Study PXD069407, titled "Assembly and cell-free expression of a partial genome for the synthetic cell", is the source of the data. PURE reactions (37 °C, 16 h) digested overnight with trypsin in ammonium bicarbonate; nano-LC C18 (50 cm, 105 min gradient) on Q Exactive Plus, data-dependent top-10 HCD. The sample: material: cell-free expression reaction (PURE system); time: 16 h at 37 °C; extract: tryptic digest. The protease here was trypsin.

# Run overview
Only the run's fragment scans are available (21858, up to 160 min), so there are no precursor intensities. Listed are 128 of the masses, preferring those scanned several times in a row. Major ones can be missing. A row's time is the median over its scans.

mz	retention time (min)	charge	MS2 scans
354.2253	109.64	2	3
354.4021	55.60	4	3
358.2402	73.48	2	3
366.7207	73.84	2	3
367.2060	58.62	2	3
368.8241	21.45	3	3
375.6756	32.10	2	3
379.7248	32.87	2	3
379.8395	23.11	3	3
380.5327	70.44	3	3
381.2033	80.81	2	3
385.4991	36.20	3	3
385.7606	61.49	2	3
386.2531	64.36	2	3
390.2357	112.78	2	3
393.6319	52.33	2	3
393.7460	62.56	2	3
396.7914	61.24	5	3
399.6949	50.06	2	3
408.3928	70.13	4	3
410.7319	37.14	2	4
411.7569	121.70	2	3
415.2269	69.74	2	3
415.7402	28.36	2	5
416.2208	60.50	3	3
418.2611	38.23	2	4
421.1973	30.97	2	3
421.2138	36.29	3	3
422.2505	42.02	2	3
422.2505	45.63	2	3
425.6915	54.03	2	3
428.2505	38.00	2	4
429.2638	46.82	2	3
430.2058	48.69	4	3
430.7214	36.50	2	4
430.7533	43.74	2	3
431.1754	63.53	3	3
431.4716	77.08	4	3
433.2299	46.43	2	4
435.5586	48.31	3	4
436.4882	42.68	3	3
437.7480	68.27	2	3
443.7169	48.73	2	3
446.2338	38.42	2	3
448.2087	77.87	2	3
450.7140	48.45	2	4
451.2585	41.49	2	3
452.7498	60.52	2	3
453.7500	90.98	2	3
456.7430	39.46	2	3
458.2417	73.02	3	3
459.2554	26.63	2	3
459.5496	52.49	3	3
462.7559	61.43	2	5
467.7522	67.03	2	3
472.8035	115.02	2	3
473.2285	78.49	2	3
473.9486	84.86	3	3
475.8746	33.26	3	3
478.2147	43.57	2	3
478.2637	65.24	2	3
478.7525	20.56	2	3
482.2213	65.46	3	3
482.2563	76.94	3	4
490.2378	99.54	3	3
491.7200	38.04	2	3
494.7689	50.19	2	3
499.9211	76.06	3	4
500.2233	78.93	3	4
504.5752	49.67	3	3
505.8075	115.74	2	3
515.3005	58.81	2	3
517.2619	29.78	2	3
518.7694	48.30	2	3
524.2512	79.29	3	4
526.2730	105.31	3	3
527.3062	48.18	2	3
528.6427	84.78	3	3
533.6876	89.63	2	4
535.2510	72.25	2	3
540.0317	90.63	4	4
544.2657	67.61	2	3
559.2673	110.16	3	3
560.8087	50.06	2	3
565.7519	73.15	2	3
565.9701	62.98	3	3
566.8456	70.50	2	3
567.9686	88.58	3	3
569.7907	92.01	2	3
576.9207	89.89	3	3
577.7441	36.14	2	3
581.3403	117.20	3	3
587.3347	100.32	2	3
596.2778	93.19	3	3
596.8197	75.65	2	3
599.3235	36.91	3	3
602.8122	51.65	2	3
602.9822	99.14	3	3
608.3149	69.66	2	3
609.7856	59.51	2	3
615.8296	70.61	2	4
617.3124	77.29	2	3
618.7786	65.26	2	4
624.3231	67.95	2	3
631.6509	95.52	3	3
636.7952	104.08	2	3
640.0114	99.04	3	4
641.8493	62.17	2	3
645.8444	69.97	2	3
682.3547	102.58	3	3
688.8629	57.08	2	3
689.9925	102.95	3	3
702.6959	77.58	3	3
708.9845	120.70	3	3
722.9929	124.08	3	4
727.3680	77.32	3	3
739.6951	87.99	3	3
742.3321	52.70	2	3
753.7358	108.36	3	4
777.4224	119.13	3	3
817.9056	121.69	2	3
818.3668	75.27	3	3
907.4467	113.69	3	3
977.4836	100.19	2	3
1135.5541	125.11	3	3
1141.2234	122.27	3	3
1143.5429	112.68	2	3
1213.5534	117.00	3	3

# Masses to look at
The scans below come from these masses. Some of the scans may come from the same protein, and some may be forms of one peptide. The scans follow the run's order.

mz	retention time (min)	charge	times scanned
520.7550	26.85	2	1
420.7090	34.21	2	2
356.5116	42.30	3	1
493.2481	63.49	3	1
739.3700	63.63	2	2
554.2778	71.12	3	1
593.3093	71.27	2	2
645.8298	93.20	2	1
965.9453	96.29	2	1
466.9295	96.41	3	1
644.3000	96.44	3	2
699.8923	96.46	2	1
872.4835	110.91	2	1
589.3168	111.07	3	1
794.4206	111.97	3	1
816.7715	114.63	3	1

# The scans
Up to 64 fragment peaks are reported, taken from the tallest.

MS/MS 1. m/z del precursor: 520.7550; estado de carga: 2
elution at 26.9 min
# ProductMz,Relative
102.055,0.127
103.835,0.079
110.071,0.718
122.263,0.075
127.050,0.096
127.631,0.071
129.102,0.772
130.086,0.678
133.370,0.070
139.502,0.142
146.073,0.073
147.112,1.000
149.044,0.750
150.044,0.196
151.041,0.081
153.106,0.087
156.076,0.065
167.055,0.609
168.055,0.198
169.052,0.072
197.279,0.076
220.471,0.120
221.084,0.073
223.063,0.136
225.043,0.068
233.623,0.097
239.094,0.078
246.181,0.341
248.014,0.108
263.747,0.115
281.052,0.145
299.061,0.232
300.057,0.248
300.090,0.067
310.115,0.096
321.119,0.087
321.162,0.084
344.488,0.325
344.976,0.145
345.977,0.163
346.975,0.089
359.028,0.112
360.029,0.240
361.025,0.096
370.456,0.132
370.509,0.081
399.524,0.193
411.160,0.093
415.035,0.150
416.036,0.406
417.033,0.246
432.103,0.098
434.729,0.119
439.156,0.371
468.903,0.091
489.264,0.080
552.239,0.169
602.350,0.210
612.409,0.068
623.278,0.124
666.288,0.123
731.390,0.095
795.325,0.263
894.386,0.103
Likeliest peptide: GDHELNEVK
Confidence in the match: very high, 99%
Source protein: Proline--tRNA ligase (proS, P16659, Escherichia coli)
Peak labels: 147.112 (y1+); 129.102 (y1-H2O+); 110.071 (imm. H); 130.086 (y1-NH3+); 439.156 (b4+); 246.181 (y2+); 795.325 (b7+); 602.350 (y5+); 552.239 (b5+); 102.055 (imm. E); 666.288 (b6+); 434.729 (y7++); 894.386 (b8+); 310.115 (b3+); 731.390 (y6+); 411.160 (a4+); 489.264 (y4+)

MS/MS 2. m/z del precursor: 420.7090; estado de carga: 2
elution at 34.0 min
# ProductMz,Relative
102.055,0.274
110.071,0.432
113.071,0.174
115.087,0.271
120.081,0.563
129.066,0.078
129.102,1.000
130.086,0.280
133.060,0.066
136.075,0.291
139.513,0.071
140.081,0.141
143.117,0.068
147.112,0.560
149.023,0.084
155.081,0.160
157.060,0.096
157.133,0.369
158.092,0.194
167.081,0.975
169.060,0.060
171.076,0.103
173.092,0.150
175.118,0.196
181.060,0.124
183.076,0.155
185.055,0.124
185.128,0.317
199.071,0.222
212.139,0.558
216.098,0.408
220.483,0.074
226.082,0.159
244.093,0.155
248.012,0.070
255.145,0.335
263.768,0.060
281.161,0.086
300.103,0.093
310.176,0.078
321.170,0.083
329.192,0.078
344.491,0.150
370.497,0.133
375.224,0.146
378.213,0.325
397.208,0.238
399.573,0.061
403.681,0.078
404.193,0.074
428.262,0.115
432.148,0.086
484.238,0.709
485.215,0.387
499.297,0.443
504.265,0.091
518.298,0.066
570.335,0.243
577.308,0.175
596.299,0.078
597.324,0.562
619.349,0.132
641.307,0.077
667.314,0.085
Likeliest peptide: NELSSYK
Confidence in the match: very high, 99%
Source protein: Proline--tRNA ligase (proS, P16659, Escherichia coli)
Peak labels: 129.102 (y1-H2O+); 484.238 (y4+); 597.324 (y5+); 147.112 (y1+); 216.098 (a2+); 136.075 (imm. Y); 130.086 (y1-NH3+); 102.055 (imm. E); 397.208 (y3+); 226.082 (b2-H2O+); 244.093 (b2+); 310.176 (y2+)

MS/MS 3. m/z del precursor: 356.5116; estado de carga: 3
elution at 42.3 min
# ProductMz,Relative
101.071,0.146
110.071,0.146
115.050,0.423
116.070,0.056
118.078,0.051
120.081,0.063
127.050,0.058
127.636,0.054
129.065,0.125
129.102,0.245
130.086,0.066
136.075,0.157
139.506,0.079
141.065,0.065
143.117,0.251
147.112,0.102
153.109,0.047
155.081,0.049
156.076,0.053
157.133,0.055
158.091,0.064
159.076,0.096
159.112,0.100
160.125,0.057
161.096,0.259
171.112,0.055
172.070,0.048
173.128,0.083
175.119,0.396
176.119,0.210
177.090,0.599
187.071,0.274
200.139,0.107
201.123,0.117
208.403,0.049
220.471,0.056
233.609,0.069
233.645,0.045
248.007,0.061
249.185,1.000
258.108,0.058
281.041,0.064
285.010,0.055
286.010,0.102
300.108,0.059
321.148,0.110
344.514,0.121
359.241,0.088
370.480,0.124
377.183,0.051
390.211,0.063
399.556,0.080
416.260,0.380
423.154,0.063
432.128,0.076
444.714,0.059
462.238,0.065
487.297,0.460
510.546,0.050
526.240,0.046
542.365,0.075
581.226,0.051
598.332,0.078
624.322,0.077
Likeliest peptide: EQHEGAQIR
Confidence in the match: moderate, 80%
Source protein: Inovirus Gp2 family protein (ECs_1376, A0A0H3JDJ9, Escherichia coli), if the peptide is right
Peak labels: 487.297 (y4+); 175.119 (y1+); 416.260 (y3+); 101.071 (imm. Q); 110.071 (imm. H); 158.091 (y1-NH3+); 258.108 (b2+); 581.226 (b5+)

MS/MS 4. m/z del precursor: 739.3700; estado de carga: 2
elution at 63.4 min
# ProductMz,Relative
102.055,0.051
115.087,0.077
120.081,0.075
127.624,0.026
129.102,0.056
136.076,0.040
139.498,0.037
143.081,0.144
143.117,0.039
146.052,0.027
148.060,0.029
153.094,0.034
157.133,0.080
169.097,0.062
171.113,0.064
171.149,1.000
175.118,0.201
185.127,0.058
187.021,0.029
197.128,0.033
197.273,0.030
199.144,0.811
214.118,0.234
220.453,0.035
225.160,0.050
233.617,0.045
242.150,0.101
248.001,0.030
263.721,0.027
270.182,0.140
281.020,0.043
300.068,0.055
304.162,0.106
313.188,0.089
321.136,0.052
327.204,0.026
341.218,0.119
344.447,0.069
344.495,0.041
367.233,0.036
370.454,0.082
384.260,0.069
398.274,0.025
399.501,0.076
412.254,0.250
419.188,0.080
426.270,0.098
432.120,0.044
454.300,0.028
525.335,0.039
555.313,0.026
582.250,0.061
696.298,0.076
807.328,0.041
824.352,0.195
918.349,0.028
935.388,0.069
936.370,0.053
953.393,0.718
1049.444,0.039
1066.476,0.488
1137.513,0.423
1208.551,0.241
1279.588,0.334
Likeliest peptide: VVAAAIEQNYDER
Confidence in the match: very high, 99%
Source protein: Proline--tRNA ligase (proS, P16659, Escherichia coli)
Peak labels: 171.149 (a2+); 199.144 (b2+); 953.393 (y7+); 1066.476 (y8+); 1137.513 (y9+); 1279.588 (y11+); 412.254 (b5+); 1208.551 (y10+); 214.118 (internal-AAA); 175.118 (y1+); 824.352 (y6+); 143.081 (internal-AA); 270.182 (b3+); 341.218 (b4+); 304.162 (y2+); 242.150 (internal-VAA); 313.188 (internal-VAAA); 419.188 (y3+); 157.133 (internal-AI-CO); 115.087 (internal-AA-CO); 696.298 (y5+); 935.388 (y7-H2O+); 384.260 (a5+); 171.113 (internal-VA); 582.250 (y4+); 185.127 (internal-AI); 936.370 (y7-NH3+); 102.055 (imm. E); 807.328 (y6-NH3+); 136.076 (imm. Y); 1049.444 (y8-NH3+); 143.117 (internal-VA-CO); 525.335 (b6+); 327.204 (internal-AAAI)

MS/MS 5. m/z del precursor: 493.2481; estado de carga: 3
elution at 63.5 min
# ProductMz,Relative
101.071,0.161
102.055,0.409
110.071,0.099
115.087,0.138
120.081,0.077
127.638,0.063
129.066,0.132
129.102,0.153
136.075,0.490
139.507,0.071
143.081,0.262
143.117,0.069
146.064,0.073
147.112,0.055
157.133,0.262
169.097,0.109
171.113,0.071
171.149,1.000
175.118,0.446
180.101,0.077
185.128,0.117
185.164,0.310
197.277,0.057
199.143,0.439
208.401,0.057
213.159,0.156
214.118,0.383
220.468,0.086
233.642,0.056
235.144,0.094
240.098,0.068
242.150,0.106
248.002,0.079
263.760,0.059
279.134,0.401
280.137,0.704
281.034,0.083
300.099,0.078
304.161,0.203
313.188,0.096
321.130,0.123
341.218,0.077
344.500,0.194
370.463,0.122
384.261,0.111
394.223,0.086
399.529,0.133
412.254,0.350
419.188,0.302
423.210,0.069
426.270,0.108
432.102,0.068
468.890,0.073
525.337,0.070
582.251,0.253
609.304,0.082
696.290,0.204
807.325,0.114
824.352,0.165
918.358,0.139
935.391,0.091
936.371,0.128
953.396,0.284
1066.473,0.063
The same neutral mass as scan 4, at another charge and at about the same time. Recurring here: scan 4's y1+, y2+, y3+, y4+, y5+, y6+, y7+ and y8+.
Likeliest peptide: VVAAAIEQNYDER
Confidence in the match: very high, 99%
Source protein: Proline--tRNA ligase (proS, P16659, Escherichia coli)
Peak labels: 171.149 (a2+); 136.075 (imm. Y); 175.118 (y1+); 199.143 (b2+); 102.055 (imm. E); 214.118 (internal-AAA); 412.254 (b5+); 419.188 (y3+); 953.396 (y7+); 143.081 (internal-AA); 157.133 (internal-AI-CO); 582.251 (y4+); 696.290 (y5+); 304.161 (y2+); 824.352 (y6+); 101.071 (imm. Q); 115.087 (internal-AA-CO); 936.371 (y7-NH3+); 185.128 (internal-AI); 807.325 (y6-NH3+); 384.261 (a5+); 242.150 (internal-VAA); 313.188 (internal-VAAA); 935.391 (y7-H2O+); 341.218 (b4+); 171.113 (internal-VA); 525.337 (b6+); 143.117 (internal-VA-CO); 1066.473 (y8+)

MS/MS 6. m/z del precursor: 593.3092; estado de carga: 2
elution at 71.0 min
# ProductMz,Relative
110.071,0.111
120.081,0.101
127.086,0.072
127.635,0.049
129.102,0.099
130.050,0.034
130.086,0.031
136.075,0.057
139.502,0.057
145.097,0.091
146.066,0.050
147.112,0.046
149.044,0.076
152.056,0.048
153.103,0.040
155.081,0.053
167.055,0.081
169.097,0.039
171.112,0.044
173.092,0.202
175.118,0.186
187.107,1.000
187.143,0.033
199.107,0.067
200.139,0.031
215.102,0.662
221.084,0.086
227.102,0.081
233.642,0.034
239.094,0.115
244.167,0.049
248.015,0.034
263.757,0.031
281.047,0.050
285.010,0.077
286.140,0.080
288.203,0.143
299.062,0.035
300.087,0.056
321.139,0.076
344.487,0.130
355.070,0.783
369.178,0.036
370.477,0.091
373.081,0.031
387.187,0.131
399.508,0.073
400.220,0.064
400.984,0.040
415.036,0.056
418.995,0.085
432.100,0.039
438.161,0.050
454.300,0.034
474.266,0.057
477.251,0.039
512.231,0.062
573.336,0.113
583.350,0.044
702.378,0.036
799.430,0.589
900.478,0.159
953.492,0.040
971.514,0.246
Likeliest peptide: DVATPEVADIR
Confidence in the match: very high, 99%
Source protein: Proline--tRNA ligase (proS, P16659, Escherichia coli)
Peak labels: 187.107 (a2+); 215.102 (b2+); 799.430 (y7+); 971.514 (y9+); 173.092 (internal-AT); 175.118 (y1+); 900.478 (y8+); 288.203 (y2+); 387.187 (b4+); 573.336 (y5+); 145.097 (internal-AT-CO); 227.102 (internal-PE); 286.140 (b3+); 199.107 (internal-TP); 400.220 (y7++); 512.231 (internal-PEVAD); 474.266 (y4+); 155.081 (internal-AT-H2O); 171.112 (internal-VA); 477.251 (y9-H2O++); 702.378 (y6+); 369.178 (b4-H2O+)

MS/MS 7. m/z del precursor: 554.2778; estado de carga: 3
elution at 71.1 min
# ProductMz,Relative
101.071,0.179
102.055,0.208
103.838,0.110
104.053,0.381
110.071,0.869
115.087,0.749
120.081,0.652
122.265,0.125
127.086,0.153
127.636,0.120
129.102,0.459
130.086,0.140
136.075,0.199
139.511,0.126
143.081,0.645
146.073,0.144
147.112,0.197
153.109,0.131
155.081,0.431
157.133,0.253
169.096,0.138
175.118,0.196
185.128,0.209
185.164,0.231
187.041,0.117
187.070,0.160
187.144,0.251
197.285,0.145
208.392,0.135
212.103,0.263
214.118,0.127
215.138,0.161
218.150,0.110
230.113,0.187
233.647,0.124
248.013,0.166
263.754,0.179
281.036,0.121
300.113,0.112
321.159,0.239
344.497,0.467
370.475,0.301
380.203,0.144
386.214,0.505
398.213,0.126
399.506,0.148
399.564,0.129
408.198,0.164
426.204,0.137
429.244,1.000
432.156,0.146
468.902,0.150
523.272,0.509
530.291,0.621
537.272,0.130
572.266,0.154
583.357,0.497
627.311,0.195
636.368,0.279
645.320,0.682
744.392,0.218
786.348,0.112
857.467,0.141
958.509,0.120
Likeliest peptide: AAATQEMTLVDTPNAK
Confidence in the match: very high, 99%
Source protein: Proline--tRNA ligase (proS, P16659, Escherichia coli)
Peak labels: 429.244 (y4+); 115.087 (a2+); 645.320 (y6+); 143.081 (b2+); 530.291 (y5+); 129.102 (y1-H2O+); 104.053 (imm. M); 744.392 (y7+); 102.055 (imm. E); 147.112 (y1+); 627.311 (y6-H2O+); 101.071 (imm. Q); 572.266 (b6+); 857.467 (y8+); 130.086 (y1-NH3+); 214.118 (b3+); 958.509 (y9+); 786.348 (b8-H2O+); 218.150 (y2+)

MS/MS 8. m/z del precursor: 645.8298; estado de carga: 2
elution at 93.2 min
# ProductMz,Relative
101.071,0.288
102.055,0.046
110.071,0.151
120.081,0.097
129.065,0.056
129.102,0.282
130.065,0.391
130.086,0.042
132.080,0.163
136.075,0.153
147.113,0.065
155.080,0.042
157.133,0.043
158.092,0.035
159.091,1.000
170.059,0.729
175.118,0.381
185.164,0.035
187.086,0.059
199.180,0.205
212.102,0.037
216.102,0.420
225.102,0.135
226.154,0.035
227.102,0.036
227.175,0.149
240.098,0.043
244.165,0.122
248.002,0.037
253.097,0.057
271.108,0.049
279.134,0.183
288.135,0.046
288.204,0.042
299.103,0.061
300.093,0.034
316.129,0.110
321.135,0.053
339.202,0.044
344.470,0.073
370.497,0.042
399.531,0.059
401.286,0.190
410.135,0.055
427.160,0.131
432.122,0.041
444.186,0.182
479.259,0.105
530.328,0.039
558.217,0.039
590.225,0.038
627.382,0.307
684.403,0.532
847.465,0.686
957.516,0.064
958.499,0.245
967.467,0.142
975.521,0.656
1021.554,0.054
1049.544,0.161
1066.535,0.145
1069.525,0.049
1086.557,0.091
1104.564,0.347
Likeliest peptide: WEQYGPELLR
Confidence in the match: very high, 99%
Source protein: Proline--tRNA ligase (proS, P16659, Escherichia coli)
Peak labels: 159.091 (imm. W); 847.465 (y7+); 975.521 (y8+); 684.403 (y6+); 175.118 (y1+); 1104.564 (y9+); 627.382 (y5+); 101.071 (imm. Q); 958.499 (y8-NH3+); 199.180 (internal-LL-CO); 401.286 (y3+); 444.186 (b3+); 136.075 (imm. Y); 227.175 (internal-LL); 427.160 (b3-NH3+); 316.129 (b2+); 479.259 (y8-H2O++); 1086.557 (y9-H2O+); 957.516 (y8-H2O+); 102.055 (imm. E); 288.135 (a2+); 288.204 (y2+); 155.080 (internal-GP); 530.328 (y4+); 590.225 (b4-NH3+); 227.102 (internal-PE); 158.092 (y1-NH3+)

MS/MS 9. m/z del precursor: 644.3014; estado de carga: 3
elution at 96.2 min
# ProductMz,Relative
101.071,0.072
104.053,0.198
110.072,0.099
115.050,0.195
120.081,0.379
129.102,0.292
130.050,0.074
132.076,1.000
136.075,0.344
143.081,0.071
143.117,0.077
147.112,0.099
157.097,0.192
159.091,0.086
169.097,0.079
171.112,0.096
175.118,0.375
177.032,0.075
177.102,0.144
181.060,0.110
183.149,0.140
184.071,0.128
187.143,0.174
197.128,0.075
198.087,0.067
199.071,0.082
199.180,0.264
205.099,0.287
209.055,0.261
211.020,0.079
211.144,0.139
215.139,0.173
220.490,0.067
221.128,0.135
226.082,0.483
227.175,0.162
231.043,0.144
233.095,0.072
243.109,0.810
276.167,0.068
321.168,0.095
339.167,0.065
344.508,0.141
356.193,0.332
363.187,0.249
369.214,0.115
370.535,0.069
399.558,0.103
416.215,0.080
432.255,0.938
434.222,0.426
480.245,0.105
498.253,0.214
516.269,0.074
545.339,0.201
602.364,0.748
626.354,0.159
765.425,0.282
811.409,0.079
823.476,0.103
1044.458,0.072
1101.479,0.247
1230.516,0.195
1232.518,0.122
Likeliest peptide: NQILTMGC(+305.07)YGIGVTR
Confidence in the match: high, 90%
Source protein: Proline--tRNA ligase (proS, P16659, Escherichia coli)
Peak labels: 432.255 (y4+); 243.109 (b2+); 602.364 (y6+); 226.082 (b2-NH3+); 175.118 (y1+); 136.075 (imm. Y); 356.193 (b3+); 765.425 (y7+); 545.339 (y5+); 104.053 (imm. M); 1230.516 (y9+); 101.071 (imm. Q); 276.167 (y2+); 339.167 (b3-NH3+)

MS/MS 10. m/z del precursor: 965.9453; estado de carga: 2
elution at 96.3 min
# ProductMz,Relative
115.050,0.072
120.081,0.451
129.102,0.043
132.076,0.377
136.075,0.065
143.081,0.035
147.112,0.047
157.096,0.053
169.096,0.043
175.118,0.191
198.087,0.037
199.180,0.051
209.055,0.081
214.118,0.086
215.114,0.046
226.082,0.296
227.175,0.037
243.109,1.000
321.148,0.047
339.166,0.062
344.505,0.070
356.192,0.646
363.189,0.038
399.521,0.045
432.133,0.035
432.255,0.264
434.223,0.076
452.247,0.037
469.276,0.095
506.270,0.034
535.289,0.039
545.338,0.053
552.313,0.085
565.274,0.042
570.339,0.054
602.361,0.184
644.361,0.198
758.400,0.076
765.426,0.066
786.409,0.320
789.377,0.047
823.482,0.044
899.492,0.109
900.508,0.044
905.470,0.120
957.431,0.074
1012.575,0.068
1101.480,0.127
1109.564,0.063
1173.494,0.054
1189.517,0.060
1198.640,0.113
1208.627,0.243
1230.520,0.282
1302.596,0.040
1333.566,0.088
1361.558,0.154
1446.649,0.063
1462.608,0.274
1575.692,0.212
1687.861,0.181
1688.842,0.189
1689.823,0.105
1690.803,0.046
Same neutral mass as scan 9, at another charge and at about the same time. Shared peaks include that scan's b2+, b3+, y1+, y4+, y5+, y6+, y7+ and y9+.
Likeliest peptide: NQILTMGC(+305.07)YGIGVTR
Confidence in the match: high, 90%
Source protein: Proline--tRNA ligase (proS, P16659, Escherichia coli)
Peak labels: 243.109 (b2+); 356.192 (b3+); 226.082 (b2-NH3+); 1230.520 (y9+); 1462.608 (y11+); 432.255 (y4+); 1575.692 (y12+); 175.118 (y1+); 602.361 (y6+); 1361.558 (y10+); 469.276 (b4+); 552.313 (b5-H2O+); 957.431 (prec-NH3++); 765.426 (y7+); 136.075 (imm. Y); 339.166 (b3-NH3+); 1173.494 (y8+); 545.338 (y5+); 157.096 (internal-GV); 199.180 (internal-IL-CO); 215.114 (a2+); 129.102 (internal-GV-CO); 227.175 (internal-IL); 452.247 (b4-NH3+)

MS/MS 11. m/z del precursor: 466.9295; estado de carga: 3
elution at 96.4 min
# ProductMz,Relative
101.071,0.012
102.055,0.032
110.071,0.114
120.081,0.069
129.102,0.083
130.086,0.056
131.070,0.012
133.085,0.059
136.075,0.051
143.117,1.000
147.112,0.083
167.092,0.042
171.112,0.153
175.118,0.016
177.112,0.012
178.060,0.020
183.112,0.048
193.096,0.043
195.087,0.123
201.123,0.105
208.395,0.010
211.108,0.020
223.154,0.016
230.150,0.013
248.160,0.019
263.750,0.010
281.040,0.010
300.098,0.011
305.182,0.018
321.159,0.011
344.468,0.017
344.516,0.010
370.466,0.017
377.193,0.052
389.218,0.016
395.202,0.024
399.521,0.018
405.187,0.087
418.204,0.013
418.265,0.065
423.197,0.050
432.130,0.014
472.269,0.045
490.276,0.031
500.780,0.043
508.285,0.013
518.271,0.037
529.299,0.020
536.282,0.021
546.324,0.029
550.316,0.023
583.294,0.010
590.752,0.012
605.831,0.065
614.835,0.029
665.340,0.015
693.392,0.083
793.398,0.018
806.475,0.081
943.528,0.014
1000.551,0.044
Likeliest peptide: GIEVGHIFQLGTK
Confidence in the match: very high, 99%
Source protein: Proline--tRNA ligase (proS, P16659, Escherichia coli)
Peak labels: 143.117 (a2+); 171.112 (b2+); 195.087 (internal-GH); 110.071 (imm. H); 201.123 (y4-NH3++); 693.392 (y6+); 129.102 (y1-H2O+); 147.112 (y1+); 806.475 (y7+); 120.081 (imm. F); 418.265 (y4+); 605.831 (y11-H2O++); 130.086 (y1-NH3+); 423.197 (internal-EVGH); 472.269 (y8++); 1000.551 (y9+); 500.780 (y9++); 167.092 (internal-GH-CO); 102.055 (imm. E); 614.835 (y11++); 546.324 (y5+); 550.316 (y10++); 529.299 (y5-NH3+); 248.160 (y2+); 305.182 (y3+); 389.218 (internal-IFQ); 943.528 (y8+); 230.150 (y2-H2O+); 101.071 (imm. Q)

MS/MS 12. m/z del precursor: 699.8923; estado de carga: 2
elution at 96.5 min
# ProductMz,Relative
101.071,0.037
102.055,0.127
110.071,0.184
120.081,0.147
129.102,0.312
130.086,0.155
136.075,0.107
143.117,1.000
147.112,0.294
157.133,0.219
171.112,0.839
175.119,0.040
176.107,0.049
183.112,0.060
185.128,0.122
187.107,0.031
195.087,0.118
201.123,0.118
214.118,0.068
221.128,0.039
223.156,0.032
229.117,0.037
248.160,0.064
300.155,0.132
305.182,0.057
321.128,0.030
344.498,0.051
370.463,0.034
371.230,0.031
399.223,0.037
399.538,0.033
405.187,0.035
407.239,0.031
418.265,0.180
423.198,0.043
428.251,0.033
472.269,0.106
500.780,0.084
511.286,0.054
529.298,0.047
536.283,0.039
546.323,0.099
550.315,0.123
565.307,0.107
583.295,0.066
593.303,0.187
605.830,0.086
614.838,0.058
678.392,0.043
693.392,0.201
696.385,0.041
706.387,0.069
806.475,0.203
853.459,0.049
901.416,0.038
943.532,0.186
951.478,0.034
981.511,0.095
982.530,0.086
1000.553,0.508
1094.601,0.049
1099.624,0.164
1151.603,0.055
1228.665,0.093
The same neutral mass as scan 11, in a different charge state and at about the same time. Shared peaks include scan 11's y6+, y7+, y8+, y8++, y9+, y9++, y10++ and y11++.
Likeliest peptide: GIEVGHIFQLGTK
Confidence in the match: very high, 99%
Source protein: Proline--tRNA ligase (proS, P16659, Escherichia coli)
Peak labels: 143.117 (a2+); 171.112 (b2+); 1000.553 (y9+); 129.102 (y1-H2O+); 147.112 (y1+); 806.475 (y7+); 693.392 (y6+); 593.303 (b6+); 943.532 (y8+); 110.071 (imm. H); 418.265 (y4+); 1099.624 (y10+); 130.086 (y1-NH3+); 120.081 (imm. F); 300.155 (b3+); 102.055 (imm. E); 550.315 (y10++); 201.123 (internal-EV-CO); 195.087 (internal-GH); 565.307 (a6+); 472.269 (y8++); 546.323 (y5+); 981.511 (b9+); 1228.665 (y11+); 605.830 (y11-H2O++); 500.780 (y9++); 706.387 (b7+); 248.160 (y2+); 614.838 (y11++); 305.182 (y3+); 1094.601 (b10+); 853.459 (b8+); 529.298 (y5-NH3+); 678.392 (a7+); 423.198 (internal-EVGH); 399.223 (b4+); 229.117 (internal-EV); 101.071 (imm. Q); 407.239 (internal-VGHI); 371.230 (a4+)

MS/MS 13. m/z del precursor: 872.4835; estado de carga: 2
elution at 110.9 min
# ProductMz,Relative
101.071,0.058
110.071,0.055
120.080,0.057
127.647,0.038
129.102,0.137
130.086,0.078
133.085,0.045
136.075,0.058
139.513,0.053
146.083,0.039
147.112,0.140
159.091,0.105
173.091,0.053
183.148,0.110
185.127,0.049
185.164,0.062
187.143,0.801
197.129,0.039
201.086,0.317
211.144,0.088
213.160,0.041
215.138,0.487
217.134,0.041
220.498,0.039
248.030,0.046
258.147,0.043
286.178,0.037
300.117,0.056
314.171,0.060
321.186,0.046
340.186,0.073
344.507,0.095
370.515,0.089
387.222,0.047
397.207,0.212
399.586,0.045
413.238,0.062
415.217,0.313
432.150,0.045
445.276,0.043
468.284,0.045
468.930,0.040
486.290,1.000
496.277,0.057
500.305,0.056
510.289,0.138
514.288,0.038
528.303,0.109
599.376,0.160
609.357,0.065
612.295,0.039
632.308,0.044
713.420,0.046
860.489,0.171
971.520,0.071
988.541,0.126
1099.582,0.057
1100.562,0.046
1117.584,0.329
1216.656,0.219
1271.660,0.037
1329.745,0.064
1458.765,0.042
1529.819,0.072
Likeliest peptide: TIAELVEQFNLPIEK
Confidence in the match: very high, 99%
Source protein: Proline--tRNA ligase (proS, P16659, Escherichia coli)
Peak labels: 486.290 (y4+); 187.143 (a2+); 215.138 (b2+); 1117.584 (y9+); 201.086 (internal-AE); 415.217 (b4+); 1216.656 (y10+); 397.207 (b4-H2O+); 860.489 (y7+); 599.376 (y5+); 147.112 (y1+); 510.289 (b5-H2O+); 129.102 (y1-H2O+); 988.541 (y8+); 183.148 (internal-LP-CO); 528.303 (b5+); 211.144 (internal-LP); 130.086 (y1-NH3+); 340.186 (internal-PIE); 1529.819 (y13+); 971.520 (y8-NH3+); 609.357 (b6-H2O+); 1329.745 (y11+); 413.238 (internal-AELV); 185.164 (internal-LV-CO); 314.171 (internal-IAE); 101.071 (imm. Q); 120.080 (imm. F); 1099.582 (y9-H2O+); 500.305 (a5+); 173.091 (internal-AE-CO); 185.127 (internal-IA); 387.222 (a4+); 1100.562 (y9-NH3+); 713.420 (y6+); 468.284 (y4-H2O+); 258.147 (y2-H2O+); 1458.765 (y12+); 213.160 (internal-LV); 197.129 (b2-H2O+); 286.178 (b3+)

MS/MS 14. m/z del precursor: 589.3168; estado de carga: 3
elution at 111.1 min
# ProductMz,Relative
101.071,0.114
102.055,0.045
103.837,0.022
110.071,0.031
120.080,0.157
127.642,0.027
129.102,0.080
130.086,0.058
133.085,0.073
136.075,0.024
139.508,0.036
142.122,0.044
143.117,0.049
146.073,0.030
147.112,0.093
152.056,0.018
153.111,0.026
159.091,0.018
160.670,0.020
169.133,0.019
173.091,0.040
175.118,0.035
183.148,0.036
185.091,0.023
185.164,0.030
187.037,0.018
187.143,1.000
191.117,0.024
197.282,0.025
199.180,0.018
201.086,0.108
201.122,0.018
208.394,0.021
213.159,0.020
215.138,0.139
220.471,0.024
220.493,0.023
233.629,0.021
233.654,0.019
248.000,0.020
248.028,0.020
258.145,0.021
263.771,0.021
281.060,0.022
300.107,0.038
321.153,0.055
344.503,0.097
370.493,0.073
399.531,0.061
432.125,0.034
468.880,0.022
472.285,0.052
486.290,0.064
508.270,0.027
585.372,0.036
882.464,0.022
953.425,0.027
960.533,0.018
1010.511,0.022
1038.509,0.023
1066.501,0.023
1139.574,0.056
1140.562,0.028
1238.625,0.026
Likeliest peptide: unidentified

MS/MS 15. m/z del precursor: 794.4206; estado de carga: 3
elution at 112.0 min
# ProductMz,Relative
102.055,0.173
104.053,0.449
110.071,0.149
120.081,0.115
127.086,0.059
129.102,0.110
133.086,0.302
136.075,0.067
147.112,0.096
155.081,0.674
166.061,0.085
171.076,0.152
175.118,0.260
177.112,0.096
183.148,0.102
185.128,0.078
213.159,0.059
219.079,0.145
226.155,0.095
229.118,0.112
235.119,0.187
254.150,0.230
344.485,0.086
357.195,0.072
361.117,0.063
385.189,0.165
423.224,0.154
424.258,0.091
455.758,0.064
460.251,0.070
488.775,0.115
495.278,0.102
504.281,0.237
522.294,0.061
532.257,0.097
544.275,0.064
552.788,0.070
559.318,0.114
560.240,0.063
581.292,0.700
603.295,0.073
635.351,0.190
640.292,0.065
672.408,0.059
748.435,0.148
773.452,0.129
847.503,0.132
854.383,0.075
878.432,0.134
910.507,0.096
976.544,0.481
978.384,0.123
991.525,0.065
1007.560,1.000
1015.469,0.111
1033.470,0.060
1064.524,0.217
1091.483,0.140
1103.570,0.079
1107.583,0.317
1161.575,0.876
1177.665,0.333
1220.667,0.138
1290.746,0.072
Likeliest peptide: PGVMFADMELIGIPHTIVLGDR
Confidence in the match: very high, 99%
Source protein: Proline--tRNA ligase (proS, P16659, Escherichia coli)
Peak labels: 1007.560 (y9+); 155.081 (b2+); 104.053 (imm. M); 1177.665 (y11+); 175.118 (y1+); 504.281 (y9++); 254.150 (b3+); 235.119 (internal-PH); 102.055 (imm. E); 385.189 (b4+); 110.071 (imm. H); 1091.483 (b10+); 773.452 (y7+); 120.081 (imm. F); 559.318 (y5+); 495.278 (y9-H2O++); 532.257 (b5+); 910.507 (y8+); 226.155 (a3+); 603.295 (b6+); 357.195 (a4+); 1290.746 (y12+); 460.251 (y4+); 455.758 (y8++); 127.086 (a2+); 213.159 (internal-IV); 672.408 (y6+)

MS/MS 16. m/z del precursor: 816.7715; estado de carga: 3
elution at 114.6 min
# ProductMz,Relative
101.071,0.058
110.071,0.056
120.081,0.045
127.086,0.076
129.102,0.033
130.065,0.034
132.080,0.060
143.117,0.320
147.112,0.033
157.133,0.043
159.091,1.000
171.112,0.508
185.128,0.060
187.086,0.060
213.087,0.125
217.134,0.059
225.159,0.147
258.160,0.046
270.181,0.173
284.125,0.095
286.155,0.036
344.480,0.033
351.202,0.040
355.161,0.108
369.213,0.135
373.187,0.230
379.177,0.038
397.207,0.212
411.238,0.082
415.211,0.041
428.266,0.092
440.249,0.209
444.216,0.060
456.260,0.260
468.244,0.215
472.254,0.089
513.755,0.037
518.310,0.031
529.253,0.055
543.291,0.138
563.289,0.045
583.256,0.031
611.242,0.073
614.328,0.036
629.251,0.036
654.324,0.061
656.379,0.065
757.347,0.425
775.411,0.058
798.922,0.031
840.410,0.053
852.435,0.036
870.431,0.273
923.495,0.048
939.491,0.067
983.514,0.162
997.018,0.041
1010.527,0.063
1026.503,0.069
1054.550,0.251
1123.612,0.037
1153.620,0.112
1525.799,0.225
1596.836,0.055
Likeliest peptide: GIVWPDAIAPFQVAILPMNMHK
Confidence in the match: very high, 99%
Source protein: Proline--tRNA ligase (proS, P16659, Escherichia coli)
Peak labels: 159.091 (imm. W); 171.112 (b2+); 757.347 (y6+); 143.117 (a2+); 870.431 (y7+); 456.260 (b4+); 1054.550 (y9+); 373.187 (internal-PFQ); 1525.799 (y13+); 468.244 (internal-PDAIA); 397.207 (internal-PDAI); 270.181 (b3+); 983.514 (y8+); 543.291 (internal-PFQVA); 213.087 (internal-PD); 1153.620 (y10+); 284.125 (internal-PDA); 428.266 (a4+); 472.254 (internal-PFQV); 611.242 (internal-PMNMH); 939.491 (y17-H2O++); 656.379 (internal-PFQVAI); 185.128 (internal-AI); 101.071 (imm. Q); 110.071 (imm. H); 529.253 (y4+); 1596.836 (y14+); 923.495 (b9+); 258.160 (internal-VW-CO); 120.081 (imm. F); 157.133 (internal-AI-CO); 415.211 (y3+); 997.018 (y18++); 379.177 (y6++); 286.155 (internal-VW); 147.112 (y1+); 129.102 (y1-H2O+); 798.922 (y14++)

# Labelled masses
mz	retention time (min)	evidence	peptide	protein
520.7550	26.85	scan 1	GDHELNEVK	proS
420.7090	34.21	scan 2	NELSSYK	proS
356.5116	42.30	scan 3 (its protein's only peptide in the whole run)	EQHEGAQIR (uncertain)	Inovirus Gp2 family protein (A0A0H3JDJ9), if the peptide is right (rests on one peptide)
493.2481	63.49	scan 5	VVAAAIEQNYDER	proS
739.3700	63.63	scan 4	VVAAAIEQNYDER	proS
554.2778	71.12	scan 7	AAATQEMTLVDTPNAK	proS
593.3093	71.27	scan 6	DVATPEVADIR	proS
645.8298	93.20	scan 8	WEQYGPELLR	proS
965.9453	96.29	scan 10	NQILTMGC(+305.07)YGIGVTR	proS
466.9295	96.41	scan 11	GIEVGHIFQLGTK	proS
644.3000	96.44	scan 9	NQILTMGC(+305.07)YGIGVTR	proS
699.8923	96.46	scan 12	GIEVGHIFQLGTK	proS
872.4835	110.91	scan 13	TIAELVEQFNLPIEK	proS
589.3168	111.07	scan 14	not assigned	-
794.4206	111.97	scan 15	PGVMFADMELIGIPHTIVLGDR	proS
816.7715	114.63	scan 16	GIVWPDAIAPFQVAILPMNMHK	proS

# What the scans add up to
- Scans 1, 2, 4, 5, 6, 7, 8, 9, 10, 11, 12, 13, 15 and 16: 11 peptides of Proline--tRNA ligase (proS, P16659, Escherichia coli). These scans cover residues 86-95, 120-126, 246-276, 300-308, 378-388, 408-420, 436-485 and 516-537 of its 572 residues.